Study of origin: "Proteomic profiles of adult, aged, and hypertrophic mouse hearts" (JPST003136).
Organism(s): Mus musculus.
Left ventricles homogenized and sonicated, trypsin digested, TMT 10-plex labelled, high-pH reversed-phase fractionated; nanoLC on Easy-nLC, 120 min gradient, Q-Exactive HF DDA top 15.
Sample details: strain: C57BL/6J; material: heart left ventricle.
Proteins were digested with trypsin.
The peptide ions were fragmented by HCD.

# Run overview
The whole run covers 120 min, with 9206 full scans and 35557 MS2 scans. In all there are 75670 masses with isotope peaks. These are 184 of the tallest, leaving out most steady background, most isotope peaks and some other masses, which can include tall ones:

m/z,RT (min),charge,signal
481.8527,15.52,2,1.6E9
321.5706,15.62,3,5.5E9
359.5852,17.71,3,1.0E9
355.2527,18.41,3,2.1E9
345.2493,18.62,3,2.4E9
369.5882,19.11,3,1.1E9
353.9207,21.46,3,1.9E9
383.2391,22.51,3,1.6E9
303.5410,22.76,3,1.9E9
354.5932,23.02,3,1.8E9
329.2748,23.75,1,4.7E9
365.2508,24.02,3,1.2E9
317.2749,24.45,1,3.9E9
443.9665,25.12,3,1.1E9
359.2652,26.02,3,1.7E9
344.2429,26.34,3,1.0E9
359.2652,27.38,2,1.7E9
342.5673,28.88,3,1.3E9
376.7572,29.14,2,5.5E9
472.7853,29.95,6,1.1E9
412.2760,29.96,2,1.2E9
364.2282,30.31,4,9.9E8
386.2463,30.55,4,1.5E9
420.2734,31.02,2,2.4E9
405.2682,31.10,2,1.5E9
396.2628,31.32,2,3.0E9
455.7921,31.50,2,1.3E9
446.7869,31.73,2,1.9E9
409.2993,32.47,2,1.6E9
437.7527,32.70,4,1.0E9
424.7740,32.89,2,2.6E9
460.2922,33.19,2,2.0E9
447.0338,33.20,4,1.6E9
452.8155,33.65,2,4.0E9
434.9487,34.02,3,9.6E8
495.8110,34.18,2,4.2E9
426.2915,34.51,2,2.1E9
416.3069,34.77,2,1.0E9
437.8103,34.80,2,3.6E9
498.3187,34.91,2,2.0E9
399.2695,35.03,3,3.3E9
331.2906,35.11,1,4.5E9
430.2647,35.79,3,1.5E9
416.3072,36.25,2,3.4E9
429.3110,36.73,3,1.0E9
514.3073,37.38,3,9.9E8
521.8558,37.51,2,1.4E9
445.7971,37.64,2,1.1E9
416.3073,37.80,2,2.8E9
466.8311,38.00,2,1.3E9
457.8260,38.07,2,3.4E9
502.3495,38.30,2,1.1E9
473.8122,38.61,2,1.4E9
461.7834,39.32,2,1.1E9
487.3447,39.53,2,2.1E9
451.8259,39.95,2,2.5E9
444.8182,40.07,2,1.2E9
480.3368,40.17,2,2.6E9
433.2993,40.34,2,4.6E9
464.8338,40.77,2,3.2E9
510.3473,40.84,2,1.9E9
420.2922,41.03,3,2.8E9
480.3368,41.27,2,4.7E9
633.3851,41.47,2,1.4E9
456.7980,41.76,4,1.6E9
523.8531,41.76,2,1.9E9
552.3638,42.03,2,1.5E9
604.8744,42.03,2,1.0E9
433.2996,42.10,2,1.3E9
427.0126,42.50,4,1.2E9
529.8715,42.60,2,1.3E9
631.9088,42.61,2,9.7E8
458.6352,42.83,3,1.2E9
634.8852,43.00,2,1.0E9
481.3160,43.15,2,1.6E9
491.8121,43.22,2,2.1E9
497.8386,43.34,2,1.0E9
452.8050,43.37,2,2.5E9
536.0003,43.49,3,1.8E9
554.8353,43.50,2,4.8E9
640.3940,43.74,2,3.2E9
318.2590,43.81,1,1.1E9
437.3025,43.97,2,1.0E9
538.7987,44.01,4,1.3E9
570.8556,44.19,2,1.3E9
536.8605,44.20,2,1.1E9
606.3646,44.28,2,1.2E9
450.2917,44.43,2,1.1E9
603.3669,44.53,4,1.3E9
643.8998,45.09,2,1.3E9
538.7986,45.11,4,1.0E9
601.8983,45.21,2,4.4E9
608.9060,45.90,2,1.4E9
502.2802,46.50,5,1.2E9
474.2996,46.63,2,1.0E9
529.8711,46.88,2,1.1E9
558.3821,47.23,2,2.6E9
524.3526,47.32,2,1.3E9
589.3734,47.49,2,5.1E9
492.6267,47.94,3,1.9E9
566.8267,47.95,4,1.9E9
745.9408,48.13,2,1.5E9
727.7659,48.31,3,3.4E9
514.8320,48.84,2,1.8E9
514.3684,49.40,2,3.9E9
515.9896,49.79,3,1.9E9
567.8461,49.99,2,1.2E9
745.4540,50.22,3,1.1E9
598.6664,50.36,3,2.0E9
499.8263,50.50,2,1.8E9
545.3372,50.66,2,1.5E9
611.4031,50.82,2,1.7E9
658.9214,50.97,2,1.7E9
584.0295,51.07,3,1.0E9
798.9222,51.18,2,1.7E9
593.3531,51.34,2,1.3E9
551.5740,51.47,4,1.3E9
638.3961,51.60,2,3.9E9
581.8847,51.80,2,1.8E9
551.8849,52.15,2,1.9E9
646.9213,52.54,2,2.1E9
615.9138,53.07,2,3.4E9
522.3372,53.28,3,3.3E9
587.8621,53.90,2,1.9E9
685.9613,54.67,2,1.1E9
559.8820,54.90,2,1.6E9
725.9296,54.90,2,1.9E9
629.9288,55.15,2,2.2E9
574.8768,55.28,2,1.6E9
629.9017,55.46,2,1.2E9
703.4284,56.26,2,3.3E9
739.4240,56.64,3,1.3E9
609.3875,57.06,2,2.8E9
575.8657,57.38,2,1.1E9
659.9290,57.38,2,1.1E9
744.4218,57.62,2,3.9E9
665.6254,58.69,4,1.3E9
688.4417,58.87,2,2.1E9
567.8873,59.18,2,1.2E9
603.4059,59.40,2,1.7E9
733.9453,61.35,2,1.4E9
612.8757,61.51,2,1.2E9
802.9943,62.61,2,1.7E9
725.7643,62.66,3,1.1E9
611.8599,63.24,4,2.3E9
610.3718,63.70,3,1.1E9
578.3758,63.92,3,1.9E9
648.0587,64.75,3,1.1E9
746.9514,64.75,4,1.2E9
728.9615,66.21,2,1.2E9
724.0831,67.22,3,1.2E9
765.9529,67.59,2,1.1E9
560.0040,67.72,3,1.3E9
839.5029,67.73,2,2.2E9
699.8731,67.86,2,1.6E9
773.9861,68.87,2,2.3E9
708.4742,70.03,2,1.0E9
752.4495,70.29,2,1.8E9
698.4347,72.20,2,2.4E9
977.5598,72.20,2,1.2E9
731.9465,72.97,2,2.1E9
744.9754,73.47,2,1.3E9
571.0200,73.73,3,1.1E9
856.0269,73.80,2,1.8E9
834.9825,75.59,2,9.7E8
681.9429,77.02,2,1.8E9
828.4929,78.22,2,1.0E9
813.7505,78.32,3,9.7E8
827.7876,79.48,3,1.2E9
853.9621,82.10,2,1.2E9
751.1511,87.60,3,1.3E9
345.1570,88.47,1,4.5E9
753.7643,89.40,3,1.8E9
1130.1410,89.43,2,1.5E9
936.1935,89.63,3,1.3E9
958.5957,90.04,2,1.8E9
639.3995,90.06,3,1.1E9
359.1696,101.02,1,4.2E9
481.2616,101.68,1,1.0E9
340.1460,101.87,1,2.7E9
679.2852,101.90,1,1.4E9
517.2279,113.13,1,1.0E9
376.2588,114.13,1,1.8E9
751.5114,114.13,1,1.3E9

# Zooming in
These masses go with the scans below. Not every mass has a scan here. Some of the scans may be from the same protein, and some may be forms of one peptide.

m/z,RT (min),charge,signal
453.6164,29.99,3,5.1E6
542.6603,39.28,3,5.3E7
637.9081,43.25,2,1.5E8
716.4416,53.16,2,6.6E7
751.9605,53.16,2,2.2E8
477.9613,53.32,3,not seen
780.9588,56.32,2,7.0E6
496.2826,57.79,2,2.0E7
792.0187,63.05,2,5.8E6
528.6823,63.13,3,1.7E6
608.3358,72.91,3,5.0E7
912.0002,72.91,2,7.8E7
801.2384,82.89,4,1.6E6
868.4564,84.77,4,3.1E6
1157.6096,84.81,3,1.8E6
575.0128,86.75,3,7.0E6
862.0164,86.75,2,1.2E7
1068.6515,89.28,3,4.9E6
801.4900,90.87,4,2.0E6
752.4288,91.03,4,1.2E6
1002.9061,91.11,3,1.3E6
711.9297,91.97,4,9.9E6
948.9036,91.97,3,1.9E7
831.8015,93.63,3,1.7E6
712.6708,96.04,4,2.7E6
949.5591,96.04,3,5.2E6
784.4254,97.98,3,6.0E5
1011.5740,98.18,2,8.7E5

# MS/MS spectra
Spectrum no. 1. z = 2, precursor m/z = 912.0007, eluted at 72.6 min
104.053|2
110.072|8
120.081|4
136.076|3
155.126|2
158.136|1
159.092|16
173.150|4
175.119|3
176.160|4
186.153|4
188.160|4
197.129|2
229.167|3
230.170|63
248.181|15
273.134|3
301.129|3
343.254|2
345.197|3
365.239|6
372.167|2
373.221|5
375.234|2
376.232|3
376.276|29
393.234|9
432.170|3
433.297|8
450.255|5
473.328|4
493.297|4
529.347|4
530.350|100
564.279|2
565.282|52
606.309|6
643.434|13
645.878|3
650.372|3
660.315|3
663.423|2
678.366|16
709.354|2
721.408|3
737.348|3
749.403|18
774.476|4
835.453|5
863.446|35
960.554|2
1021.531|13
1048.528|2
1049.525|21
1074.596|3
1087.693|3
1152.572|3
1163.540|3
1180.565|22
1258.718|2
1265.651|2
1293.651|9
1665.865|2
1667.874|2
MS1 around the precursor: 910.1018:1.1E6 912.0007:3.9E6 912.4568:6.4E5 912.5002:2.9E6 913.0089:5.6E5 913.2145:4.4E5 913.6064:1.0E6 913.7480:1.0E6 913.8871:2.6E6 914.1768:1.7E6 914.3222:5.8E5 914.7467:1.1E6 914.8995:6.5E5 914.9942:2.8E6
Fragment assignments: 376.276 [y1 +K[TMT6plex]], 433.297 [y2 +G], 530.350 [y3 +P], 643.434 [y4 +I], 774.476 [y5 +M], 960.554 [y6 +W], 1074.596 [y7 +N], 1258.718 [y9 +LA], 393.234 [b1 +[TMT6plex]-Y], 450.255 [b2 +G], 565.282 [b3 +D], 678.366 [b4 +L], 749.403 [b5 +A], 863.446 [b6 +N], 1049.525 [b7 +W], 1180.565 [b8 +M], 1293.651 [b9 +I], 1163.540 [b8-NH3], 365.239 [a1], 650.372 [a4], 721.408 [a5], 835.453 [a6], 1021.531 [a7], 1152.572 [a8], 1265.651 [a9], 273.134 [internal NW-CO], 301.129 [internal NW], 372.167 [internal ANW], 432.170 [internal NWM], 104.053 [imm(M)], 136.076 [imm(Y)], 159.092 [imm(W)], 230.170 [cleaved tag]
Leading candidate: [TMT6plex]-YGDLANWMIPGK[TMT6plex] - 99%
Protein: Succinyl-CoA:3-ketoacid coenzyme A transferase 1, mitochondrial (Oxct1, Q9D0K2)
Likely interfering peptide: [TMT6plex]-DFNMPLTISSLK[TMT6plex] [z=2] - 606.309 [b3], 663.423 [y4], 737.348 [b4], 1048.528 [b7], 1087.693 [y8]

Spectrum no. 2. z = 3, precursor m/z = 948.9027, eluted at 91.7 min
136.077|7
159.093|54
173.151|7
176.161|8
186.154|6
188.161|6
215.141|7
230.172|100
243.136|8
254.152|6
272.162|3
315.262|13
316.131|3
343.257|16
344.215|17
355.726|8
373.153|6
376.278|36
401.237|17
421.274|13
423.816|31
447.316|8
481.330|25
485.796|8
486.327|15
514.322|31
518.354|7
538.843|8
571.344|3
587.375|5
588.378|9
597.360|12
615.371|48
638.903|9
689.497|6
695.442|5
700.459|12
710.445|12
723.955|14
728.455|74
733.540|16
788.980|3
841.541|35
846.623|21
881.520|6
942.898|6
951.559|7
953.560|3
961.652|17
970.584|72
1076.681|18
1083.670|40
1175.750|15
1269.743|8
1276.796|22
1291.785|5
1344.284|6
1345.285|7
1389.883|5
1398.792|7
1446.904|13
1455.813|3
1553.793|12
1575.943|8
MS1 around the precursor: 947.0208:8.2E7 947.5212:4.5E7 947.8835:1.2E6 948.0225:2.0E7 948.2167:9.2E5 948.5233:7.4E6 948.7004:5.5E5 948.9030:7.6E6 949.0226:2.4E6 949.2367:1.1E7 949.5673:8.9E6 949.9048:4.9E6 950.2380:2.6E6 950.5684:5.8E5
Fragment assignments: 376.278 [y1 +K[TMT6plex]], 733.540 [y2 +K[TMT6plex]], 846.623 [y3 +I], 423.816 [y3 2+], 961.652 [y4 +D], 481.330 [y4 2+], 1076.681 [y5 +D], 538.843 [y5 2+], 1175.750 [y6 +V], 588.378 [y6 2+], 1276.796 [y7 +T], 638.903 [y7 2+], 1389.883 [y8 +L], 695.442 [y8 2+], 1446.904 [y9 +G], 723.955 [y9 2+], 1575.943 [y10 +E], 881.520 [y11 2+ +W], 344.215 [b1 +[TMT6plex]-N], 401.237 [b2 +G], 514.322 [b3 +L], 615.371 [b4 +T], 728.455 [b5 +L], 841.541 [b6 +I], 970.584 [b7 +E], 1083.670 [b8 +L], 1269.743 [b9 +W], 1398.792 [b10 +E], 1455.813 [b11 +G], 597.360 [b4-H2O], 710.445 [b5-H2O], 953.560 [b7-NH3], 486.327 [a3], 587.375 [a4], 700.459 [a5], 942.898 [p-H2O 3+], 215.141 [internal LT], 243.136 [internal IE], 254.152 [internal GLT-H2O], 272.162 [internal GLT], 316.131 [internal WE], 373.153 [internal WEG], 159.093 [imm(W)], 230.172 [cleaved tag]
Leading candidate: [TMT6plex]-NGLTLIELWEGLTVDDIK[TMT6plex]K[TMT6plex] - 90%
Protein: Succinyl-CoA:3-ketoacid coenzyme A transferase 1, mitochondrial (Oxct1, Q9D0K2)

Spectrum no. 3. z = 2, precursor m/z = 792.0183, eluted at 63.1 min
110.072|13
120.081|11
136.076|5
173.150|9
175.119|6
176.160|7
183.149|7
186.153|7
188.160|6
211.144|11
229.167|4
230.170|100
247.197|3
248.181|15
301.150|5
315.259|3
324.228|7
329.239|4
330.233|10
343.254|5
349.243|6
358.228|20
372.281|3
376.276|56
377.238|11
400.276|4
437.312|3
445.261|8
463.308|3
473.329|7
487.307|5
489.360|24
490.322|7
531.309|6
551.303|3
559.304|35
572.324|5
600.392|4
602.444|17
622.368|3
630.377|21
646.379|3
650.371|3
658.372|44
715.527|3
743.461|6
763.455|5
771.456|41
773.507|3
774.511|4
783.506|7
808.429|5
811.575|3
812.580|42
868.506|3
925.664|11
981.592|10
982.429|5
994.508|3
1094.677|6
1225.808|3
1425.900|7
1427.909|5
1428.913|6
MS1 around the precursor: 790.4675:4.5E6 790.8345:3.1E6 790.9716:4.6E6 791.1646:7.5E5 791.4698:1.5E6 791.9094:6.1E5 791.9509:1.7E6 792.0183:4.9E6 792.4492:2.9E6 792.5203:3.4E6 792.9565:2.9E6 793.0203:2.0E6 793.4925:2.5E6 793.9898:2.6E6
Fragment assignments: 376.276 [y1 +K[TMT6plex]], 489.360 [y2 +I], 602.444 [y3 +I], 715.527 [y4 +I], 812.580 [y5 +P], 925.664 [y6 +L], 1225.808 [y9 +SNV], 358.228 [b1 +[TMT6plex]-Q], 445.261 [b2 +S], 559.304 [b3 +N], 658.372 [b4 +V], 771.456 [b5 +L], 868.506 [b6 +P], 981.592 [b7 +I], 1094.677 [b8 +I], 330.233 [a1], 531.309 [a3], 630.377 [a4], 743.461 [a5], 783.506 [p-NH3 2+], 183.149 [internal LP-CO], 211.144 [internal LP], 301.150 [internal SNV], 324.228 [internal LPI], 437.312 [internal LPII], 230.170 [cleaved tag]
Leading candidate: [TMT6plex]-QSNVLPIIIK[TMT6plex] - 99%
Protein: Translation initiation factor IF-2, mitochondrial (Mtif2, Q91YJ5)

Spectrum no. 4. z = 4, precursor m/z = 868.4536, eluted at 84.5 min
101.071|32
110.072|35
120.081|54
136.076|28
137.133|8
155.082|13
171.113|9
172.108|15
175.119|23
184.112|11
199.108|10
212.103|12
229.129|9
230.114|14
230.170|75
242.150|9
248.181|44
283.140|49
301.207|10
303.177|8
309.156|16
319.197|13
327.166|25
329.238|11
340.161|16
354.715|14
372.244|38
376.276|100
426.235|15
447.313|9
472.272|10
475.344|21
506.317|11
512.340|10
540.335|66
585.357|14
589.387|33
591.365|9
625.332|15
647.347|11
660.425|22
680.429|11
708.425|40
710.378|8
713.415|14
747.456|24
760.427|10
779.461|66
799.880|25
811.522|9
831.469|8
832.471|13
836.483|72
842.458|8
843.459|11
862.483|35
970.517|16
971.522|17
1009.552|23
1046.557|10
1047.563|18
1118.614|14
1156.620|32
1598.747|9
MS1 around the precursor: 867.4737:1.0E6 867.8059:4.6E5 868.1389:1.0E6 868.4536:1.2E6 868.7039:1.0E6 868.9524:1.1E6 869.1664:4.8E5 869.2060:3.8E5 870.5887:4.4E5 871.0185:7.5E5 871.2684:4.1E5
Fragment assignments: 376.276 [y1 +K[TMT6plex]], 475.344 [y2 +V], 589.387 [y3 +N], 660.425 [y4 +A], 747.456 [y5 +S], 862.483 [y6 +D], 1009.552 [y7 +F], 1156.620 [y8 +F], 301.207 [b1 +[TMT6plex]-A], 372.244 [b2 +A], 540.335 [b4 +PA], 708.425 [b6 +PA], 779.461 [b7 +A], 836.483 [b8 +G], 1118.614 [b11 +PGQ], 512.340 [a4], 680.429 [a6], 155.082 [internal GP], 171.113 [internal PT-CO], 199.108 [internal PT], 212.103 [internal GPG], 230.114 [internal TQ], 283.140 [internal PGQ], 309.156 [internal PTQ-H2O], 327.166 [internal PTQ], 340.161 [internal GPGQ], 426.235 [internal PTQV], 101.071 [imm(Q)], 120.081 [imm(F)], 230.170 [cleaved tag]
Leading candidate: [TMT6plex]-AAPAPAAGPGQMSFTFASPTQVFFDSANVK[TMT6plex] - 99%
Protein: ATP synthase F(1) complex subunit delta, mitochondrial (Atp5f1d, Q9D3D9)

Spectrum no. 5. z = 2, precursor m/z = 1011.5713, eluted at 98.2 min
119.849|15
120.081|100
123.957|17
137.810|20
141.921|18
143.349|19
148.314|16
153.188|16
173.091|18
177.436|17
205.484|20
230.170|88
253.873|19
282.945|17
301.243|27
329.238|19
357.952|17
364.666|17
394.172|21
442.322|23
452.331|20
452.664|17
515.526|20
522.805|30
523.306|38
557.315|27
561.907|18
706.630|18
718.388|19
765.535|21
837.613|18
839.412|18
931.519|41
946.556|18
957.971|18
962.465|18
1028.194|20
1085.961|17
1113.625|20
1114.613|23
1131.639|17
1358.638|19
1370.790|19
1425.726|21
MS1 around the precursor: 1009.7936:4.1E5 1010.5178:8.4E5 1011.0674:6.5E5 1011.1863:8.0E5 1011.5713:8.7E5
Fragment assignments: 329.238 [b1 +[TMT6plex]-V], 442.322 [b2 +L], 931.519 [b6], 1131.639 [b8 +LS], 1113.625 [b8-H2O], 1114.613 [b8-NH3], 301.243 [a1], 120.081 [imm(F)], 230.170 [cleaved tag]
Leading candidate: [TMT6plex]-VLFNNNLSFIVVEANV picked at isotope +1 - 60%
Protein: Histamine N-methyltransferase (Hnmt, Q91VF2), if the peptide is right

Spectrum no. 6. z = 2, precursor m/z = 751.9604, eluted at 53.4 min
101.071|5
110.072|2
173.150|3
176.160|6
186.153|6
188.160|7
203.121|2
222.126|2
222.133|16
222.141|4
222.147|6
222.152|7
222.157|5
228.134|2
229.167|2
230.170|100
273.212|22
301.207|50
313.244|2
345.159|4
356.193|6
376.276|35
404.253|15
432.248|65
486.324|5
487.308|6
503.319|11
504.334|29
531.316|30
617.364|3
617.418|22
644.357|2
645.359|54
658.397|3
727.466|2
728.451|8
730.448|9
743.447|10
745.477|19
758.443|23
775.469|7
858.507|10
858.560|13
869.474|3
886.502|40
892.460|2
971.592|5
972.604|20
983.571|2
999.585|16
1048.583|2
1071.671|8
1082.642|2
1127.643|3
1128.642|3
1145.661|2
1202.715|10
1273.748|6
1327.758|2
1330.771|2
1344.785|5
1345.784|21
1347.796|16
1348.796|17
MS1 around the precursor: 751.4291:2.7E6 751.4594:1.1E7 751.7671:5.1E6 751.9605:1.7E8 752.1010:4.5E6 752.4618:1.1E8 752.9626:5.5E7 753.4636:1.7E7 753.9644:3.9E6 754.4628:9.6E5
Fragment assignments: 376.276 [y1 +K[TMT6plex]], 504.334 [y2 +Q], 617.418 [y3 +I], 745.477 [y4 +Q], 858.560 [y5 +L], 972.604 [y6 +N], 1071.671 [y7 +V], 1202.715 [y8 +M], 301.207 [b1 +[TMT6plex]-A], 432.248 [b2 +M], 531.316 [b3 +V], 645.359 [b4 +N], 758.443 [b5 +L], 886.502 [b6 +Q], 999.585 [b7 +I], 1127.643 [b8 +Q], 486.324 [y2-H2O], 487.308 [y2-NH3], 727.466 [y4-H2O], 728.451 [y4-NH3], 869.474 [b6-NH3], 273.212 [a1], 404.253 [a2], 503.319 [a3], 617.364 [a4], 730.448 [a5], 858.507 [a6], 971.592 [a7], 743.447 [p-NH3 2+], 228.134 [internal NL], 345.159 [internal MVN], 356.193 [internal NLQ], 101.071 [imm(Q)], 230.170 [cleaved tag], 1128.642 [b8 isotope]
Leading candidate: [TMT6plex]-AMVNLQIQK[TMT6plex] - 99%
Protein: CDGSH iron-sulfur domain-containing protein 1 (Cisd1, Q91WS0)

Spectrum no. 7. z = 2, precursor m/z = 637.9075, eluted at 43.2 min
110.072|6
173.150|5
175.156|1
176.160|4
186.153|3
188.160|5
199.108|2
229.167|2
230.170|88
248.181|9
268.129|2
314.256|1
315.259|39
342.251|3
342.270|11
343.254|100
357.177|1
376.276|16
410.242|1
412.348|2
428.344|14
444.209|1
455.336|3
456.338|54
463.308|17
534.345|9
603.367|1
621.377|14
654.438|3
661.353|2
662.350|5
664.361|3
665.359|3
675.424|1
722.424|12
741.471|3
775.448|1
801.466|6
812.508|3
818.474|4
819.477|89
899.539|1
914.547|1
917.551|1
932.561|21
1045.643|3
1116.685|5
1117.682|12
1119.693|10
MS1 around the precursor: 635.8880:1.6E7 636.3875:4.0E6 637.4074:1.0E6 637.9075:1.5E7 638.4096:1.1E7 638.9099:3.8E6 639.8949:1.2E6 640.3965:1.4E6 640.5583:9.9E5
Fragment assignments: 376.276 [y1 +K[TMT6plex]], 463.308 [y2 +S], 534.345 [y3 +A], 621.377 [y4 +S], 722.424 [y5 +T], 819.477 [y6 +P], 410.242 [y6 2+], 932.561 [y7 +I], 343.254 [b1 +[TMT6plex]-I], 456.338 [b2 +I], 654.438 [b4 +PT], 741.471 [b5 +S], 812.508 [b6 +A], 899.539 [b7 +S], 603.367 [y4-H2O], 801.466 [y6-H2O], 914.547 [y7-H2O], 315.259 [a1], 428.344 [a2], 199.108 [internal PT], 357.177 [internal PTSA], 444.209 [internal PTSAS], 230.170 [cleaved tag]
Leading candidate: [TMT6plex]-IIPTSASK[TMT6plex] - 99%
Protein: Vesicle-associated membrane protein-associated protein B (Vapb, Q9QY76)

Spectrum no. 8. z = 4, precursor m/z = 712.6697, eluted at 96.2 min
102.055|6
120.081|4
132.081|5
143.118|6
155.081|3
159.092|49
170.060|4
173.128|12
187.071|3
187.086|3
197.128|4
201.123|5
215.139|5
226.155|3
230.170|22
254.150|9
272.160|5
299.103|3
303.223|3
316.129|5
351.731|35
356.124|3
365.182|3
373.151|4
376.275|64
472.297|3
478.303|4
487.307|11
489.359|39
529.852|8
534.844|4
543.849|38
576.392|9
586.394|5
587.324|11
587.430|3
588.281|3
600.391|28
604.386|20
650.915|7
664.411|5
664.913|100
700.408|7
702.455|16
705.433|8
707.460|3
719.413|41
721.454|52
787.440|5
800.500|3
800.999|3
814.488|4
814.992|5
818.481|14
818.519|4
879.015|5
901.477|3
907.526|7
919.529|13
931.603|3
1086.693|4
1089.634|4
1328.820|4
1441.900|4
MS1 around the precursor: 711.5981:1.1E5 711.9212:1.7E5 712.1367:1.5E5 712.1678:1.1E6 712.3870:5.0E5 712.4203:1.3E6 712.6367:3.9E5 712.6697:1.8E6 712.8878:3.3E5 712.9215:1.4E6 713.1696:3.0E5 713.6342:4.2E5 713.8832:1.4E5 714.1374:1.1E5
Fragment assignments: 376.275 [y1 +K[TMT6plex]], 489.359 [y2 +I], 604.386 [y3 +D], 719.413 [y4 +D], 818.481 [y5 +V], 919.529 [y6 +T], 1089.634 [y8 +GL], 587.430 [b1 +[TMT6plex]-K[TMT6plex]], 702.455 [b2 +N[Deamidated]], 351.731 [b2 2+], 487.307 [b5 2+ +GLT], 1086.693 [b6 +L], 543.849 [b6 2+], 600.391 [b7 2+ +I], 1328.820 [b8 +E], 664.913 [b8 2+], 1441.900 [b9 +L], 721.454 [b9 2+], 814.488 [b10 2+ +W], 879.015 [b11 2+ +E], 907.526 [b12 2+ +G], 478.303 [b5-H2O 2+], 534.844 [b6-H2O 2+], 173.128 [internal TV-CO], 187.071 [internal EG], 197.128 [internal LT-H2O], 201.123 [internal TV], 215.139 [internal LT], 254.150 [internal GLT-H2O], 272.160 [internal GLT], 316.129 [internal WE], 373.151 [internal WEG], 102.055 [imm(E)], 159.092 [imm(W)], 230.170 [cleaved tag], 814.992 [b10 2+ isotope]
Leading candidate: [TMT6plex]-K[TMT6plex]N[Deamidated]GLTLIELWEGLTVDDIK[TMT6plex] picked at isotope +2 - 90%
Protein: Succinyl-CoA:3-ketoacid coenzyme A transferase 1, mitochondrial (Oxct1, Q9D0K2)

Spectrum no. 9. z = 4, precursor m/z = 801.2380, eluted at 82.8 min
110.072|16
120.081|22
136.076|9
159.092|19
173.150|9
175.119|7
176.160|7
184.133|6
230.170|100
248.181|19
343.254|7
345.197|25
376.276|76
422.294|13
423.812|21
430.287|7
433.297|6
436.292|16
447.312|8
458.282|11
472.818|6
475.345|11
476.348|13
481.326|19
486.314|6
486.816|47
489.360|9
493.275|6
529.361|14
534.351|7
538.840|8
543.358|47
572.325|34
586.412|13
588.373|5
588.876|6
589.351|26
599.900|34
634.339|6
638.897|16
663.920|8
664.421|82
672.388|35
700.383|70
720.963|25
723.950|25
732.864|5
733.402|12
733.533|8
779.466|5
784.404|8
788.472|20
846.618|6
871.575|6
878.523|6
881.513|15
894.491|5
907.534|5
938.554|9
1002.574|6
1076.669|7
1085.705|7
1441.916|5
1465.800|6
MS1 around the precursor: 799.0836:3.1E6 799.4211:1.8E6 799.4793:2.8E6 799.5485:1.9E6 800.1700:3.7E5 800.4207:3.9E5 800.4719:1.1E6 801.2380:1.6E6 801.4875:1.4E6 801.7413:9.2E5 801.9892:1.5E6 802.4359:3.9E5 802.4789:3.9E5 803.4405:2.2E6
Against scan 2, this peptide measures about 357.24 Da heavier. Shared peaks include that scan's y3 2+, y4 2+, y5, y5 2+, y6 2+, y7 2+, y9 2+ and y11 2+. Shifted by that mass: scan 2's b3 to 871.575 (b4 here), b5 to 1085.705 (b6 here).
Fragment assignments: 376.276 [y1 +K[TMT6plex]], 733.533 [y2 +K[TMT6plex]], 846.618 [y3 +I], 423.812 [y3 2+], 481.326 [y4 2+ +D], 1076.669 [y5 +D], 538.840 [y5 2+], 588.373 [y6 2+ +V], 638.897 [y7 2+ +T], 723.950 [y9 2+ +GL], 788.472 [y10 2+ +E], 881.513 [y11 2+ +W], 1002.574 [y13 2+ +EL], 871.575 [b4], 436.292 [b4 2+], 486.816 [b5 2+ +T], 1085.705 [b6 +L], 543.358 [b6 2+], 599.900 [b7 2+ +I], 664.421 [b8 2+ +E], 720.963 [b9 2+ +L], 878.523 [b11 2+ +WE], 779.466 [y10-H2O 2+], 534.351 [b6-H2O 2+], 159.092 [imm(W)], 230.170 [cleaved tag], 588.876 [y6 2+ isotope]
Leading candidate: [TMT6plex]-K[TMT6plex]NGLTLIELWEGLTVDDIK[TMT6plex]K[TMT6plex] - 99%
Protein: Succinyl-CoA:3-ketoacid coenzyme A transferase 1, mitochondrial (Oxct1, Q9D0K2)

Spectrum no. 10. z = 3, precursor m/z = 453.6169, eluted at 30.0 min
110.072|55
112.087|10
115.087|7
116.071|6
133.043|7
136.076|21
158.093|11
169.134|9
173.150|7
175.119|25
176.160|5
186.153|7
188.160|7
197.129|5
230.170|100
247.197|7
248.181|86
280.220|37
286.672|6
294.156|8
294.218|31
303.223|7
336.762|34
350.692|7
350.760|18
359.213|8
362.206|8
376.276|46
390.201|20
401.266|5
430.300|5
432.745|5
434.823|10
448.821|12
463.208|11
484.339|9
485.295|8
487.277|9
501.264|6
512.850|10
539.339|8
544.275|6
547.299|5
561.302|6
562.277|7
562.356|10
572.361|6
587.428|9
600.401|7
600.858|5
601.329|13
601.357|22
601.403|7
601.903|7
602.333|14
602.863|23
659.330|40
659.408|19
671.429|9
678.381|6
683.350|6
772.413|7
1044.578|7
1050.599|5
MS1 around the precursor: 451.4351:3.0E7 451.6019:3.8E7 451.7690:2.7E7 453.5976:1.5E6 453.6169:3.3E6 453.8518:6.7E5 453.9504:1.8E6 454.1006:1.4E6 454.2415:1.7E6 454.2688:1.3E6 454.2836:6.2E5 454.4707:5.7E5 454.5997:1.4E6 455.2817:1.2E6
Fragment assignments: 175.119 [y1 +R], 463.208 [y4 +AGC[Carbamidomethyl]], 562.277 [y5 +V], 659.330 [y6 +P], 772.413 [y7 +I], 587.428 [b1 +[TMT6plex]-K[TMT6plex]], 294.218 [b1 2+], 350.760 [b2 2+ +I], 448.821 [b4 2+ +PV], 484.339 [b5 2+ +A], 512.850 [b6 2+ +G], 158.093 [y1-NH3], 112.087 [imm(R-NH3)], 133.043 [imm(C(cam))], 230.170 [cleaved tag]
Leading candidate: [TMT6plex]-K[TMT6plex]IPVAGC[Carbamidomethyl]R - 99%
Protein: Translation initiation factor IF-2, mitochondrial (Mtif2, Q91YJ5)

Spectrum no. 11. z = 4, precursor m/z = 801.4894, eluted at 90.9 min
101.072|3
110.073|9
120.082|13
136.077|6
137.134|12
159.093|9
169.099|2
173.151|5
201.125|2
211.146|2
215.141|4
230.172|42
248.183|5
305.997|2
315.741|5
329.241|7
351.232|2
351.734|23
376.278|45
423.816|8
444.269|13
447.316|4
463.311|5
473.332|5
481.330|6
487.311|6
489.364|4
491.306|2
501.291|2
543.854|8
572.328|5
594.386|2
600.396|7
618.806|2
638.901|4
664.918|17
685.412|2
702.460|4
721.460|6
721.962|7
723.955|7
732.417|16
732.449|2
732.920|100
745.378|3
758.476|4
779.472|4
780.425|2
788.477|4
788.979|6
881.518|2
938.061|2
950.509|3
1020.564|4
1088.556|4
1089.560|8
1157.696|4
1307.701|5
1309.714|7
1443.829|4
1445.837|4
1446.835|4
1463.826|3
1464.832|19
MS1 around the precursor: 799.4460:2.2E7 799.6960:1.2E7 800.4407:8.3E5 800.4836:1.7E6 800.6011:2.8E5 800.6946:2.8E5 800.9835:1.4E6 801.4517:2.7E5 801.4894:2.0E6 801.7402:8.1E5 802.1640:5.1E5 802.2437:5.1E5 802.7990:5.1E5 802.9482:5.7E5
Against scan 9, the neutral mass is about 1.01 Da heavier. The peaks in common include scan 9's y1, y3 2+, y4 2+, y7 2+, y9 2+, y10 2+ and y11 2+. Moved by the same mass, divided by the ion's charge: scan 9's b5 2+ to 487.311, b6 2+ to 543.854, b7 2+ to 600.396, b8 2+ to 664.918, b9 2+ to 721.460.
Fragment assignments: 376.278 [y1 +K[TMT6plex]], 423.816 [y3 2+ +IK[TMT6plex]], 481.330 [y4 2+ +D], 638.901 [y7 2+ +TVD], 723.955 [y9 2+ +GL], 788.477 [y10 2+ +E], 881.518 [y11 2+ +W], 938.061 [y12 2+ +L], 702.460 [b2 +[TMT6plex]-K[TMT6plex]N[Deamidated]], 351.734 [b2 2+], 487.311 [b5 2+ +GLT], 543.854 [b6 2+ +L], 600.396 [b7 2+ +I], 664.918 [b8 2+ +E], 721.460 [b9 2+ +L], 779.472 [y10-H2O 2+], 159.093 [imm(W)], 230.172 [cleaved tag], 721.962 [b9 2+ isotope], 788.979 [y10 2+ isotope]
Leading candidate: [TMT6plex]-K[TMT6plex]N[Deamidated]GLTLIELWEGLTVDDIK[TMT6plex]K[TMT6plex] - 90%
Protein: Succinyl-CoA:3-ketoacid coenzyme A transferase 1, mitochondrial (Oxct1, Q9D0K2)

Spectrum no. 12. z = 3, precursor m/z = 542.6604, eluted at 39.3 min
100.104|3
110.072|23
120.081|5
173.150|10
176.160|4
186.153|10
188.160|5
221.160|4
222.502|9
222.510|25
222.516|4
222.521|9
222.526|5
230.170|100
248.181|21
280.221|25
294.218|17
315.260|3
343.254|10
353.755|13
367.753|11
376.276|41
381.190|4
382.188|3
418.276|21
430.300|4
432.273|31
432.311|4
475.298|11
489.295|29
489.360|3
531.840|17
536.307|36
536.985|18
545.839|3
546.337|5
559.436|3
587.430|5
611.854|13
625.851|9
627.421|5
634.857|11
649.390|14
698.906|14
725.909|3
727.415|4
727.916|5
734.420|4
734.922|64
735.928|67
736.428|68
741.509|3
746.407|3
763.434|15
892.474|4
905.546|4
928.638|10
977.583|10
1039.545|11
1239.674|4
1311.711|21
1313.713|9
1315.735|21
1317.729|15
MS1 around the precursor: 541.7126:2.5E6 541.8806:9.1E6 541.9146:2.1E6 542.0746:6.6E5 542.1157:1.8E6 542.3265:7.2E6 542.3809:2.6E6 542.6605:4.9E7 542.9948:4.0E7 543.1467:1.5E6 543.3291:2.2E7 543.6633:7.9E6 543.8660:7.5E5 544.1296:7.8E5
Fragment assignments: 376.276 [y1 +K[TMT6plex]], 536.307 [y2 +C[Carbamidomethyl]], 649.390 [y3 +L], 763.434 [y4 +N], 892.474 [y5 +E], 1039.545 [y6 +F], 587.430 [b1 +[TMT6plex]-K[TMT6plex]], 294.218 [b1 2+], 367.753 [b2 2+ +F], 432.273 [b3 2+ +E], 977.583 [b4 +N], 489.295 [b4 2+], 545.839 [b5 2+ +L], 625.851 [b6 2+ +C[Carbamidomethyl]], 746.407 [y4-NH3], 559.436 [a1], 536.985 [p-NH3 3+], 120.081 [imm(F)], 230.170 [cleaved tag]
Leading candidate: [TMT6plex]-K[TMT6plex]FENLC[Carbamidomethyl]K[TMT6plex] - 99%
Protein: Heat shock protein HSP 90-beta (Hsp90ab1, P11499) (or a close relative)

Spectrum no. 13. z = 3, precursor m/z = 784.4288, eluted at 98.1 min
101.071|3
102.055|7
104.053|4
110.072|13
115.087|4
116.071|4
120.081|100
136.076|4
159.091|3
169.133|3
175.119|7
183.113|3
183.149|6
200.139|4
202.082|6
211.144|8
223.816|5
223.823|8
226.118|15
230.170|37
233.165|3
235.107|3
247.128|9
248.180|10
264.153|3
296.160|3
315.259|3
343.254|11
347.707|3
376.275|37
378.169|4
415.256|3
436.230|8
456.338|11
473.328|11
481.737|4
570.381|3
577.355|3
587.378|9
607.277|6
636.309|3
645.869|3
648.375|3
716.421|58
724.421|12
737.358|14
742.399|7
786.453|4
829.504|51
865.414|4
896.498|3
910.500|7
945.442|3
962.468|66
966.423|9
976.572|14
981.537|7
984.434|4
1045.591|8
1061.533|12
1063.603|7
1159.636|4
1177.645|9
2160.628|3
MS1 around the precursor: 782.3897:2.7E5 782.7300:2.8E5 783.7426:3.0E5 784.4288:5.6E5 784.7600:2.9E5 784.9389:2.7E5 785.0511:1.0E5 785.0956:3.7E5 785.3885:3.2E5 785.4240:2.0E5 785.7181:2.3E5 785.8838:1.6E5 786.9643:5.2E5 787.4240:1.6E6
Fragment assignments: 175.119 [y1 +R], 436.230 [y3 +NF], 636.309 [y5 +AE], 737.358 [y6 +T], 865.414 [y7 +Q], 962.468 [y8 +P], 481.737 [y8 2+], 1061.533 [y9 +V], 343.254 [b1 +[TMT6plex]-I], 456.338 [b2 +I], 587.378 [b3 +M], 716.421 [b4 +E], 829.504 [b5 +L], 976.572 [b6 +F], 1063.603 [b7 +S], 1177.645 [b8 +N], 945.442 [y8-NH3], 1045.591 [b7-H2O], 1159.636 [b8-H2O], 315.259 [a1], 202.082 [internal SN], 226.118 [internal PQ], 235.107 [internal FS], 101.071 [imm(Q)], 102.055 [imm(E)], 104.053 [imm(M)], 120.081 [imm(F)], 230.170 [cleaved tag]
Leading candidate: [TMT6plex]-IIMELFSNIVPQTAENFR - 99%
Protein: E3 SUMO-protein ligase RanBP2 (Ranbp2, Q9ERU9)

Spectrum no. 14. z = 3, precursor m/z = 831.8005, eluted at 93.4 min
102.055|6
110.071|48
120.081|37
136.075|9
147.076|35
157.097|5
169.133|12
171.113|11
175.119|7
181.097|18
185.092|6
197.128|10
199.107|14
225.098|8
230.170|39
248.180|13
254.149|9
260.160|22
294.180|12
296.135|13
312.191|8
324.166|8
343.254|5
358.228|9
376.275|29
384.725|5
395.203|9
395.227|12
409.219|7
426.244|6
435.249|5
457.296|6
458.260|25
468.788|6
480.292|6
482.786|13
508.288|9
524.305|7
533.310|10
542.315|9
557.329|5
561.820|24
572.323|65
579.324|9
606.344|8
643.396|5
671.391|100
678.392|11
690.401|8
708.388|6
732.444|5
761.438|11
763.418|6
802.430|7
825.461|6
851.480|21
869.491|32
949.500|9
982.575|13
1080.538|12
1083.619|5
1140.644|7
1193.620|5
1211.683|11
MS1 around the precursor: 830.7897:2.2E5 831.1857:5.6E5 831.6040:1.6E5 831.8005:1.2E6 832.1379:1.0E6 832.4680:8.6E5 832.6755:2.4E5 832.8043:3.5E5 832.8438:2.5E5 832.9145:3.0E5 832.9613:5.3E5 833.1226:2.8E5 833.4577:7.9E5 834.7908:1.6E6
Fragment assignments: 147.076 [y1 +Q], 260.160 [y2 +L], 458.260 [y4 +PT], 557.329 [y5 +V], 358.228 [b1 +[TMT6plex]-Q], 457.296 [b2 +V], 572.323 [b3 +D], 671.391 [b4 +V], 869.491 [b6 +PT], 982.575 [b7 +L], 1083.619 [b8 +T], 1140.644 [b9 +G], 1211.683 [b10 +A], 851.480 [b6-H2O], 643.396 [a4], 169.133 [internal VP-CO], 171.113 [internal GI], 181.097 [internal PT-H2O], 197.128 [internal VP], 199.107 [internal PT], 225.098 [internal SH], 294.180 [internal PTL-H2O], 296.135 [internal ASH], 312.191 [internal PTL], 324.166 [internal SHV], 395.203 [internal ASHV], 409.219 [internal LASH], 110.071 [imm(H)], 120.081 [imm(F)], 230.170 [cleaved tag]
Leading candidate: [TMT6plex]-QVDVPTLTGAFGILASHVPTLQ - 99%
Protein: ATP synthase F(1) complex subunit delta, mitochondrial (Atp5f1d, Q9D3D9)

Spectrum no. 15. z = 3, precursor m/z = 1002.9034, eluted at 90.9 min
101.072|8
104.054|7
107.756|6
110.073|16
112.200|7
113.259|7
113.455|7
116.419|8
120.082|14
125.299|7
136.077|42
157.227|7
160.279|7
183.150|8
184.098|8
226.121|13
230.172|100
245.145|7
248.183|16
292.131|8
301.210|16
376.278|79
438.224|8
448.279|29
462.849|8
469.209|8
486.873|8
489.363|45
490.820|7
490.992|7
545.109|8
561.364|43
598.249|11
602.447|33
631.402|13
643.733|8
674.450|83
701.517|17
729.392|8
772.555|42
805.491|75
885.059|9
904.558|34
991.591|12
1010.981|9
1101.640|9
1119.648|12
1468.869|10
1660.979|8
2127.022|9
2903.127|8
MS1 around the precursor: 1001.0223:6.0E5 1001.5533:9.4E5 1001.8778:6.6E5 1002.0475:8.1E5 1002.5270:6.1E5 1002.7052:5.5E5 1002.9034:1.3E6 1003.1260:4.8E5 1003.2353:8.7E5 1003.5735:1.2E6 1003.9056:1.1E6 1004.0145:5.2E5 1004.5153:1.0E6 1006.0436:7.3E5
Fragment assignments: 376.278 [y1 +K[TMT6plex]], 489.363 [y2 +L], 602.447 [y3 +L], 701.517 [y4 +V], 772.555 [y5 +A], 1468.869 [y11], 301.210 [b1 +[TMT6plex]-A], 448.279 [b2 +F], 561.364 [b3 +L], 674.450 [b4 +L], 805.491 [b5 +M], 904.558 [b6 +V], 991.591 [b7 +S], 1119.648 [b8 +Q], 1101.640 [b8-H2O], 226.121 [internal QP], 292.131 [internal QY], 469.209 [internal PQEN], 598.249 [internal PQENE], 101.072 [imm(Q)], 104.054 [imm(M)], 120.082 [imm(F)], 136.077 [imm(Y)], 230.172 [cleaved tag]
Leading candidate: [TMT6plex]-AFLLMVSQYQQPQENEVAVLLK[TMT6plex] - 99%
Protein: Adenylyl cyclase-associated protein 2 (Cap2, Q9CYT6)

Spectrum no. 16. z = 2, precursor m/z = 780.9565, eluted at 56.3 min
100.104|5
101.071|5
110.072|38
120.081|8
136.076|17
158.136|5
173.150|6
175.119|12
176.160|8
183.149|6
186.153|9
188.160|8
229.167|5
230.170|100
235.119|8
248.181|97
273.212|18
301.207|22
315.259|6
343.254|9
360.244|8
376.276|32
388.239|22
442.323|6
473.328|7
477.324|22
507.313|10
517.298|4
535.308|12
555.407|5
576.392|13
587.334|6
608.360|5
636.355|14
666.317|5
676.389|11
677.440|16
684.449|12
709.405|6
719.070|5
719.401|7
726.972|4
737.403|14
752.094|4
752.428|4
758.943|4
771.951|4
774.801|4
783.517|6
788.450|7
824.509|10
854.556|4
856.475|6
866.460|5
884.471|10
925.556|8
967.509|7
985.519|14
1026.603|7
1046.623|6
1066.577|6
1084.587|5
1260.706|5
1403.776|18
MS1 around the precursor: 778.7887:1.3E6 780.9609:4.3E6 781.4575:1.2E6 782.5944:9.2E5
Fragment assignments: 376.276 [y1 +K[TMT6plex]], 477.324 [y2 +T], 576.392 [y3 +V], 677.440 [y4 +T], 824.509 [y5 +F], 925.556 [y6 +T], 1026.603 [y7 +T], 587.334 [y8 2+ +F], 1260.706 [y9 +S], 301.207 [b1 +[TMT6plex]-A], 388.239 [b2 +S], 535.308 [b3 +F], 636.355 [b4 +T], 737.403 [b5 +T], 884.471 [b6 +F], 985.519 [b7 +T], 1084.587 [b8 +V], 517.298 [b3-H2O], 866.460 [b6-H2O], 967.509 [b7-H2O], 1066.577 [b8-H2O], 273.212 [a1], 360.244 [a2], 507.313 [a3], 608.360 [a4], 709.405 [a5], 856.475 [a6], 771.951 [p-H2O 2+], 120.081 [imm(F)], 230.170 [cleaved tag]
Leading candidate: [TMT6plex]-ASFTTFTVTK[TMT6plex] - 99%
Protein: Caveolin-1 (Cav1, P49817)

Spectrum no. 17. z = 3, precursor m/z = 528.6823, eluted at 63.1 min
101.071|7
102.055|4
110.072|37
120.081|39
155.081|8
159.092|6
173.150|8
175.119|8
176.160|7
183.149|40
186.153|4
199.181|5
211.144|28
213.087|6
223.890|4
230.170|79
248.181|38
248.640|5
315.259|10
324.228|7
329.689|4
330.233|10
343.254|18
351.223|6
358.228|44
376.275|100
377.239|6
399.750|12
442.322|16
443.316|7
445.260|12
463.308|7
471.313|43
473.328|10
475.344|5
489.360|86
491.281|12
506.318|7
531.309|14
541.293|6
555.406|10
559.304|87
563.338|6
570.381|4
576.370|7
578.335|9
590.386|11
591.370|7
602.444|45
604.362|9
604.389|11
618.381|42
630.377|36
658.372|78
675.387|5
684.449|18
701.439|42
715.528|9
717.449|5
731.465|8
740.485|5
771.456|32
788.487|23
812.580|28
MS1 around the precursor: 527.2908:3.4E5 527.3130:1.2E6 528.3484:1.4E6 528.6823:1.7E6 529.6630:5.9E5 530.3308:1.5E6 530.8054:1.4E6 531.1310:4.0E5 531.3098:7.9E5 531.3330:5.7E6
Fragment assignments: 376.275 [y1 +K[TMT6plex]], 489.360 [y2 +I], 602.444 [y3 +I], 715.528 [y4 +I], 812.580 [y5 +P], 358.228 [b1 +[TMT6plex]-Q], 445.260 [b2 +S], 559.304 [b3 +N], 658.372 [b4 +V], 771.456 [b5 +L], 541.293 [b3-H2O], 330.233 [a1], 531.309 [a3], 630.377 [a4], 183.149 [internal LP-CO], 211.144 [internal LP], 324.228 [internal LPI], 101.071 [imm(Q)], 230.170 [cleaved tag]
Leading candidate: [TMT6plex]-QSNVLPIIIK[TMT6plex] picked at isotope +1 - 99%
Protein: Translation initiation factor IF-2, mitochondrial (Mtif2, Q91YJ5)

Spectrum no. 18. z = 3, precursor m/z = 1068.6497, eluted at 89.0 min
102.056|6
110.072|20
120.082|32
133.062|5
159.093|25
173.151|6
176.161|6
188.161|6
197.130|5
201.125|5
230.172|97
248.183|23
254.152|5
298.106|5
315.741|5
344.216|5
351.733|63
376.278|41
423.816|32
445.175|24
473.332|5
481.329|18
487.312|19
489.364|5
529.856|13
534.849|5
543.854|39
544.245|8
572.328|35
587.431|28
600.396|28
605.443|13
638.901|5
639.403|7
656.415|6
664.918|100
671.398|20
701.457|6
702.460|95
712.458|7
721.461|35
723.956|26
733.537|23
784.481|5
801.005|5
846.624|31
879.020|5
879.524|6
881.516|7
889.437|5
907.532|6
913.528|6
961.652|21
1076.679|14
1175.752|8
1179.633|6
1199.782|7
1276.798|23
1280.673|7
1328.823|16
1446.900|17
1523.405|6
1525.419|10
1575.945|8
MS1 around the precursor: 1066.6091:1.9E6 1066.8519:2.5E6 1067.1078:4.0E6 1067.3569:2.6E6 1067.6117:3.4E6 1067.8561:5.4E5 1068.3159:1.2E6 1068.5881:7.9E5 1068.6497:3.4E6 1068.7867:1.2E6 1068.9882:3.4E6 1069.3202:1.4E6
Fragment assignments: 376.278 [y1 +K[TMT6plex]], 733.537 [y2 +K[TMT6plex]], 846.624 [y3 +I], 423.816 [y3 2+], 961.652 [y4 +D], 481.329 [y4 2+], 1076.679 [y5 +D], 1175.752 [y6 +V], 1276.798 [y7 +T], 638.901 [y7 2+], 1446.900 [y9 +GL], 723.956 [y9 2+], 1575.945 [y10 +E], 881.516 [y11 2+ +W], 587.431 [b1 +[TMT6plex]-K[TMT6plex]], 702.460 [b2 +N[Deamidated]], 351.733 [b2 2+], 487.312 [b5 2+ +GLT], 543.854 [b6 2+ +L], 1199.782 [b7 +I], 600.396 [b7 2+], 1328.823 [b8 +E], 664.918 [b8 2+], 721.461 [b9 2+ +L], 879.020 [b11 2+ +WE], 907.532 [b12 2+ +G], 534.849 [b6-H2O 2+], 712.458 [b9-H2O 2+], 201.125 [internal TV], 102.056 [imm(E)], 159.093 [imm(W)], 230.172 [cleaved tag], 639.403 [y7 2+ isotope], 879.524 [b11 2+ isotope]
Leading candidate: [TMT6plex]-K[TMT6plex]N[Deamidated]GLTLIELWEGLTVDDIK[TMT6plex]K[TMT6plex] picked at isotope +1 - 90%
Protein: Succinyl-CoA:3-ketoacid coenzyme A transferase 1, mitochondrial (Oxct1, Q9D0K2)

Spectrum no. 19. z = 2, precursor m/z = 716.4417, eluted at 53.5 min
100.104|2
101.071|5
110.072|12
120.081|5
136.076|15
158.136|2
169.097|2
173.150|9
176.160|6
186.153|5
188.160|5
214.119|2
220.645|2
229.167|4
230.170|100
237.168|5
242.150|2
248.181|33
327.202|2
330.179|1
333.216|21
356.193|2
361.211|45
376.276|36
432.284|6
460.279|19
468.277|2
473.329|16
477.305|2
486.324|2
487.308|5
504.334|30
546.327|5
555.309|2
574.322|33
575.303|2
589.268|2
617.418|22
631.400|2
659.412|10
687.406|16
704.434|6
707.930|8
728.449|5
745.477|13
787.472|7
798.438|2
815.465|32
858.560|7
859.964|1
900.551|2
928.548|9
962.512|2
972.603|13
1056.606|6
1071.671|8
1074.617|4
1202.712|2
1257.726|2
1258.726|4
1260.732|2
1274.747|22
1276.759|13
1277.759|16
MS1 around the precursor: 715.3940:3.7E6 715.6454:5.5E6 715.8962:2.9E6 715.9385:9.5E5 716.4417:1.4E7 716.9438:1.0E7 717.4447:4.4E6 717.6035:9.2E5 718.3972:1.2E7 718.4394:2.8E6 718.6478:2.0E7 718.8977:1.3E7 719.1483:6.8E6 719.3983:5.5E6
Compared with scan 6, this peptide measures about 71.04 Da lighter. The two peak together, so the shorter may have broken off the longer in the ion source. The peaks in common include scan 6's y1, y2, y3, y4, y5, y6 and y7. Shifted by that mass: scan 6's b2 to 361.211 (b1 here), b3 to 460.279 (b2 here), b4 to 574.322 (b3 here), b5 to 687.406 (b4 here), b6 to 815.465 (b5 here).
Fragment assignments: 376.276 [y1 +K[TMT6plex]], 504.334 [y2 +Q], 617.418 [y3 +I], 745.477 [y4 +Q], 858.560 [y5 +L], 972.603 [y6 +N], 1071.671 [y7 +V], 361.211 [b1 +[TMT6plex]-M], 460.279 [b2 +V], 574.322 [b3 +N], 687.406 [b4 +L], 815.465 [b5 +Q], 928.548 [b6 +I], 1056.606 [b7 +Q], 486.324 [y2-H2O], 487.308 [y2-NH3], 728.449 [y4-NH3], 798.438 [b5-NH3], 333.216 [a1], 432.284 [a2], 546.327 [a3], 659.412 [a4], 787.472 [a5], 900.551 [a6], 707.930 [p-NH3 2+], 214.119 [internal VN], 242.150 [internal LQ], 327.202 [internal VNL], 356.193 [internal NLQ], 101.071 [imm(Q)], 230.170 [cleaved tag]
Leading candidate: [TMT6plex]-MVNLQIQK[TMT6plex] - 99%
Protein: CDGSH iron-sulfur domain-containing protein 1 (Cisd1, Q91WS0)

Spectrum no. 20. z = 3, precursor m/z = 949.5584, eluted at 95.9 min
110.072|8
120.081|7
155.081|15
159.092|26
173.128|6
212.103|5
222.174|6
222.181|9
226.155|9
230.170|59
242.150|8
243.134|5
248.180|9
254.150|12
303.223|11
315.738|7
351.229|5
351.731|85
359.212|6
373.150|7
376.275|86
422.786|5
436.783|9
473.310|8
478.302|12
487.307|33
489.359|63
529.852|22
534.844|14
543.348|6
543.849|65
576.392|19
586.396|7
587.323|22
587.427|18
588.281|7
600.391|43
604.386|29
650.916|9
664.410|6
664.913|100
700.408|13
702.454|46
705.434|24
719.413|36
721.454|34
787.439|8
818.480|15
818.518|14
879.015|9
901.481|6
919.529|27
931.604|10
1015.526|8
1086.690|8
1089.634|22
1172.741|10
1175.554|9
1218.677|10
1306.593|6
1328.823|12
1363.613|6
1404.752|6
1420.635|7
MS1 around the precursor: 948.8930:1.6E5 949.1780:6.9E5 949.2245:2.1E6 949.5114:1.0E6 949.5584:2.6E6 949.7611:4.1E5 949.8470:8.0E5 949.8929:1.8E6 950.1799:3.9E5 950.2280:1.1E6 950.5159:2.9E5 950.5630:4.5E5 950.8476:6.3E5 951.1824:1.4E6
Fragment assignments: 376.275 [y1 +K[TMT6plex]], 489.359 [y2 +I], 604.386 [y3 +D], 719.413 [y4 +D], 818.480 [y5 +V], 919.529 [y6 +T], 1089.634 [y8 +GL], 1218.677 [y9 +E], 1404.752 [y10 +W], 587.427 [b1 +[TMT6plex]-K[TMT6plex]], 702.454 [b2 +N[Deamidated]], 351.731 [b2 2+], 436.783 [b4 2+ +GL], 487.307 [b5 2+ +T], 1086.690 [b6 +L], 543.849 [b6 2+], 600.391 [b7 2+ +I], 1328.823 [b8 +E], 664.913 [b8 2+], 721.454 [b9 2+ +L], 879.015 [b11 2+ +WE], 478.302 [b5-H2O 2+], 534.844 [b6-H2O 2+], 243.134 [internal IE], 373.150 [internal WEG], 159.092 [imm(W)], 230.170 [cleaved tag]
Leading candidate: [TMT6plex]-K[TMT6plex]N[Deamidated]GLTLIELWEGLTVDDIK[TMT6plex] picked at isotope +1 - 90%
Protein: Succinyl-CoA:3-ketoacid coenzyme A transferase 1, mitochondrial (Oxct1, Q9D0K2)

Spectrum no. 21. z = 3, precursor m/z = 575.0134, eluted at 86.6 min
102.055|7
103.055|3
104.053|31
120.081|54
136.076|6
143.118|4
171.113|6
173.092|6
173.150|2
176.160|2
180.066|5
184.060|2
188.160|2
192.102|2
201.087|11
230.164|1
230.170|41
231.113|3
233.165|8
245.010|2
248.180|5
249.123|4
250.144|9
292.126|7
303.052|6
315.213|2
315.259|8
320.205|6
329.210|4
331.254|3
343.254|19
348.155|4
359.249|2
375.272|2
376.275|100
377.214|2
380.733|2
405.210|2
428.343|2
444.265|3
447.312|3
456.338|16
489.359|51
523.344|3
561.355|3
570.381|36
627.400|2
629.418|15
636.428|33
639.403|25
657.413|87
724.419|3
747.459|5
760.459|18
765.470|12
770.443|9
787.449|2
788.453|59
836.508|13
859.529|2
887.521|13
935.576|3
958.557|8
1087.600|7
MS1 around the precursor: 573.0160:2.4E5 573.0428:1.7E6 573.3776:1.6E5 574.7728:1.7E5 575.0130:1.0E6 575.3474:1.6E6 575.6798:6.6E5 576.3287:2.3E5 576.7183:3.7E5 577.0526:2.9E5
Fragment assignments: 376.275 [y1 +K[TMT6plex]], 489.359 [y2 +L], 636.428 [y3 +F], 765.470 [y4 +E], 836.508 [y5 +A], 935.576 [y6 +V], 343.254 [b1 +[TMT6plex]-L], 456.338 [b2 +I], 570.381 [b3 +N], 657.413 [b4 +S], 788.453 [b5 +M], 887.521 [b6 +V], 958.557 [b7 +A], 1087.600 [b8 +E], 359.249 [y1-NH3], 747.459 [y4-H2O], 639.403 [b4-H2O], 770.443 [b5-H2O], 315.259 [a1], 428.343 [a2], 629.418 [a4], 760.459 [a5], 859.529 [a6], 143.118 [internal VA-CO], 171.113 [internal VA], 173.092 [internal AE-CO], 201.087 [internal AE], 348.155 [internal AEF], 102.055 [imm(E)], 104.053 [imm(M)], 120.081 [imm(F)], 230.170 [cleaved tag]
Leading candidate: [TMT6plex]-LINSMVAEFLK[TMT6plex] - 99%
Protein: Adenylyl cyclase-associated protein 2 (Cap2, Q9CYT6)

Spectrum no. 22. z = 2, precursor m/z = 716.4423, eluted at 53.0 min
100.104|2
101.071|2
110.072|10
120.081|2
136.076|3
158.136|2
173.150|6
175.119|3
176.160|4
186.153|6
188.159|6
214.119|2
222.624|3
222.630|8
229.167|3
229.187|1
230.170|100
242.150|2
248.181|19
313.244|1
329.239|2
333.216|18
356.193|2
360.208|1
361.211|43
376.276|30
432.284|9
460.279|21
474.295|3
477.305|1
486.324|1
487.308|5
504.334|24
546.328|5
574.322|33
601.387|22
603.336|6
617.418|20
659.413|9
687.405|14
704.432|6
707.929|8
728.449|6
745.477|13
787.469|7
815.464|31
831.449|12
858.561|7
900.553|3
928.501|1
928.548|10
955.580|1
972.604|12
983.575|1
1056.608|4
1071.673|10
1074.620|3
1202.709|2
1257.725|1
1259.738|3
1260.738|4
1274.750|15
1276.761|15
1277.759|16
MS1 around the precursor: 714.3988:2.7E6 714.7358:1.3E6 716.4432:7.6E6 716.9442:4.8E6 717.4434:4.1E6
Same precursor as scan 19. The peaks in common include that scan's b7, y1, y2, y3, y4, y5, y6 and y7.
Fragment assignments: 376.276 [y1 +K[TMT6plex]], 504.334 [y2 +Q], 617.418 [y3 +I], 745.477 [y4 +Q], 858.561 [y5 +L], 972.604 [y6 +N], 1071.673 [y7 +V], 361.211 [b1 +[TMT6plex]-M], 460.279 [b2 +V], 574.322 [b3 +N], 687.405 [b4 +L], 815.464 [b5 +Q], 928.548 [b6 +I], 1056.608 [b7 +Q], 486.324 [y2-H2O], 487.308 [y2-NH3], 728.449 [y4-NH3], 955.580 [y6-NH3], 333.216 [a1], 432.284 [a2], 546.328 [a3], 659.413 [a4], 787.469 [a5], 900.553 [a6], 707.929 [p-NH3 2+], 214.119 [internal VN], 242.150 [internal LQ], 356.193 [internal NLQ], 101.071 [imm(Q)], 230.170 [cleaved tag]
Leading candidate: [TMT6plex]-MVNLQIQK[TMT6plex] - 99%
Protein: CDGSH iron-sulfur domain-containing protein 1 (Cisd1, Q91WS0)

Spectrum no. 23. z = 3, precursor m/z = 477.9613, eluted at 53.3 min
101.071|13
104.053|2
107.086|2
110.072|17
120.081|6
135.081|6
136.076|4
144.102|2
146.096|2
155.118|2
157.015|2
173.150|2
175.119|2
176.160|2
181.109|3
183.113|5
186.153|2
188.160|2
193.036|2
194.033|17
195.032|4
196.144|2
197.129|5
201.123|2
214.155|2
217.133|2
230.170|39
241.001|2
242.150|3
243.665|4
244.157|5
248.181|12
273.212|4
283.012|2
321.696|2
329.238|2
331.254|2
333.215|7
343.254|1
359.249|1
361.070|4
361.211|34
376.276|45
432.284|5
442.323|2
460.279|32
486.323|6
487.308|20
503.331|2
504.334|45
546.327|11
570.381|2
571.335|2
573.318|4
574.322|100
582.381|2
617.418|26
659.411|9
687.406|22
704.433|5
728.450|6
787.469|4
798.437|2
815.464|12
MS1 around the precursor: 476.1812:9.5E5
Same neutral mass as scan 19, in a different charge state and at about the same time. The peaks in common include scan 19's b1, b2, b3, b4, b5, y1, y2 and y3.
Fragment assignments: 376.276 [y1 +K[TMT6plex]], 504.334 [y2 +Q], 617.418 [y3 +I], 361.211 [b1 +[TMT6plex]-M], 460.279 [b2 +V], 574.322 [b3 +N], 687.406 [b4 +L], 815.464 [b5 +Q], 359.249 [y1-NH3], 486.323 [y2-H2O], 487.308 [y2-NH3], 244.157 [y2-NH3 2+], 728.450 [y4-NH3], 798.437 [b5-NH3], 333.215 [a1], 432.284 [a2], 546.327 [a3], 659.411 [a4], 787.469 [a5], 214.155 [internal LQ-CO], 242.150 [internal LQ], 101.071 [imm(Q)], 104.053 [imm(M)], 230.170 [cleaved tag]
Leading candidate: [TMT6plex]-MVNLQIQK[TMT6plex] - 99%
Protein: CDGSH iron-sulfur domain-containing protein 1 (Cisd1, Q91WS0)

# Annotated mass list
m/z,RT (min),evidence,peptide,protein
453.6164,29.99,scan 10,[TMT6plex]-K[TMT6plex]IPVAGC[Carbamidomethyl]R,Mtif2
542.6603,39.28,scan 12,[TMT6plex]-K[TMT6plex]FENLC[Carbamidomethyl]K[TMT6plex],Hsp90ab1 (or a close relative)
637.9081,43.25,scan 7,[TMT6plex]-IIPTSASK[TMT6plex],Vapb
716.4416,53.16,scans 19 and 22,[TMT6plex]-MVNLQIQK[TMT6plex],Cisd1
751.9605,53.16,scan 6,[TMT6plex]-AMVNLQIQK[TMT6plex],Cisd1
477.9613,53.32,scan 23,[TMT6plex]-MVNLQIQK[TMT6plex],Cisd1
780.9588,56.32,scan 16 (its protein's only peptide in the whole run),[TMT6plex]-ASFTTFTVTK[TMT6plex],Cav1 (rests on one peptide)
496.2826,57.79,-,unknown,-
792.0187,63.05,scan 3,[TMT6plex]-QSNVLPIIIK[TMT6plex],Mtif2
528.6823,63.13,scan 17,[TMT6plex]-QSNVLPIIIK[TMT6plex] picked at isotope +1,Mtif2
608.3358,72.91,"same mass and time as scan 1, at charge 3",[TMT6plex]-YGDLANWMIPGK[TMT6plex],Oxct1
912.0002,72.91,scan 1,[TMT6plex]-YGDLANWMIPGK[TMT6plex],Oxct1
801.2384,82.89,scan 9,[TMT6plex]-K[TMT6plex]NGLTLIELWEGLTVDDIK[TMT6plex]K[TMT6plex],Oxct1
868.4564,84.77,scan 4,[TMT6plex]-AAPAPAAGPGQMSFTFASPTQVFFDSANVK[TMT6plex],Atp5f1d
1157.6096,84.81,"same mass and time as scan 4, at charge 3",[TMT6plex]-AAPAPAAGPGQMSFTFASPTQVFFDSANVK[TMT6plex],Atp5f1d
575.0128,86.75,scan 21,[TMT6plex]-LINSMVAEFLK[TMT6plex],Cap2
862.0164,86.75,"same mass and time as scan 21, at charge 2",[TMT6plex]-LINSMVAEFLK[TMT6plex],Cap2
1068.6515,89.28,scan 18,[TMT6plex]-K[TMT6plex]N[Deamidated]GLTLIELWEGLTVDDIK[TMT6plex]K[TMT6plex] picked at isotope +1,Oxct1
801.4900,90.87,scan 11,[TMT6plex]-K[TMT6plex]N[Deamidated]GLTLIELWEGLTVDDIK[TMT6plex]K[TMT6plex],Oxct1
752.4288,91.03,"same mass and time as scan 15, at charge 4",[TMT6plex]-AFLLMVSQYQQPQENEVAVLLK[TMT6plex],Cap2
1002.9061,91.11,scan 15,[TMT6plex]-AFLLMVSQYQQPQENEVAVLLK[TMT6plex],Cap2
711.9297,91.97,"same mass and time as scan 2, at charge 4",[TMT6plex]-NGLTLIELWEGLTVDDIK[TMT6plex]K[TMT6plex],Oxct1
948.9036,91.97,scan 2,[TMT6plex]-NGLTLIELWEGLTVDDIK[TMT6plex]K[TMT6plex],Oxct1
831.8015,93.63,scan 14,[TMT6plex]-QVDVPTLTGAFGILASHVPTLQ,Atp5f1d
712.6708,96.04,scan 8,[TMT6plex]-K[TMT6plex]N[Deamidated]GLTLIELWEGLTVDDIK[TMT6plex] picked at isotope +2,Oxct1
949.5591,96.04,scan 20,[TMT6plex]-K[TMT6plex]N[Deamidated]GLTLIELWEGLTVDDIK[TMT6plex] picked at isotope +1,Oxct1
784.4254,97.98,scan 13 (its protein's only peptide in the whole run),[TMT6plex]-IIMELFSNIVPQTAENFR,Ranbp2 (rests on one peptide)
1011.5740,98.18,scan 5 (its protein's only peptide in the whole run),[TMT6plex]-VLFNNNLSFIVVEANV picked at isotope +1 (uncertain),"Hnmt, if the peptide is right (rests on one peptide)"

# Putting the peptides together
- Scans 1, 2, 8, 9, 11, 18 and 20: 4 peptides of Succinyl-CoA:3-ketoacid coenzyme A transferase 1, mitochondrial (Oxct1, Q9D0K2). These scans cover residues 407-418 and 481-500 of its 520 residues.
- Scans 3, 10 and 17: 2 peptides of Translation initiation factor IF-2, mitochondrial (Mtif2, Q91YJ5). These scans cover residues 512-521 and 640-647 of its 727 residues.
- Scans 4 and 14: 2 peptides of ATP synthase F(1) complex subunit delta, mitochondrial (Atp5f1d, Q9D3D9). These scans cover residues 27-78 of its 168 residues.
- Scans 6, 19, 22 and 23: 2 peptides of CDGSH iron-sulfur domain-containing protein 1 (Cisd1, Q91WS0). These scans cover residues 43-51 of its 108 residues.
- Scans 15 and 21: 2 peptides of Adenylyl cyclase-associated protein 2 (Cap2, Q9CYT6). These scans cover residues 52-62 and 87-108 of its 476 residues.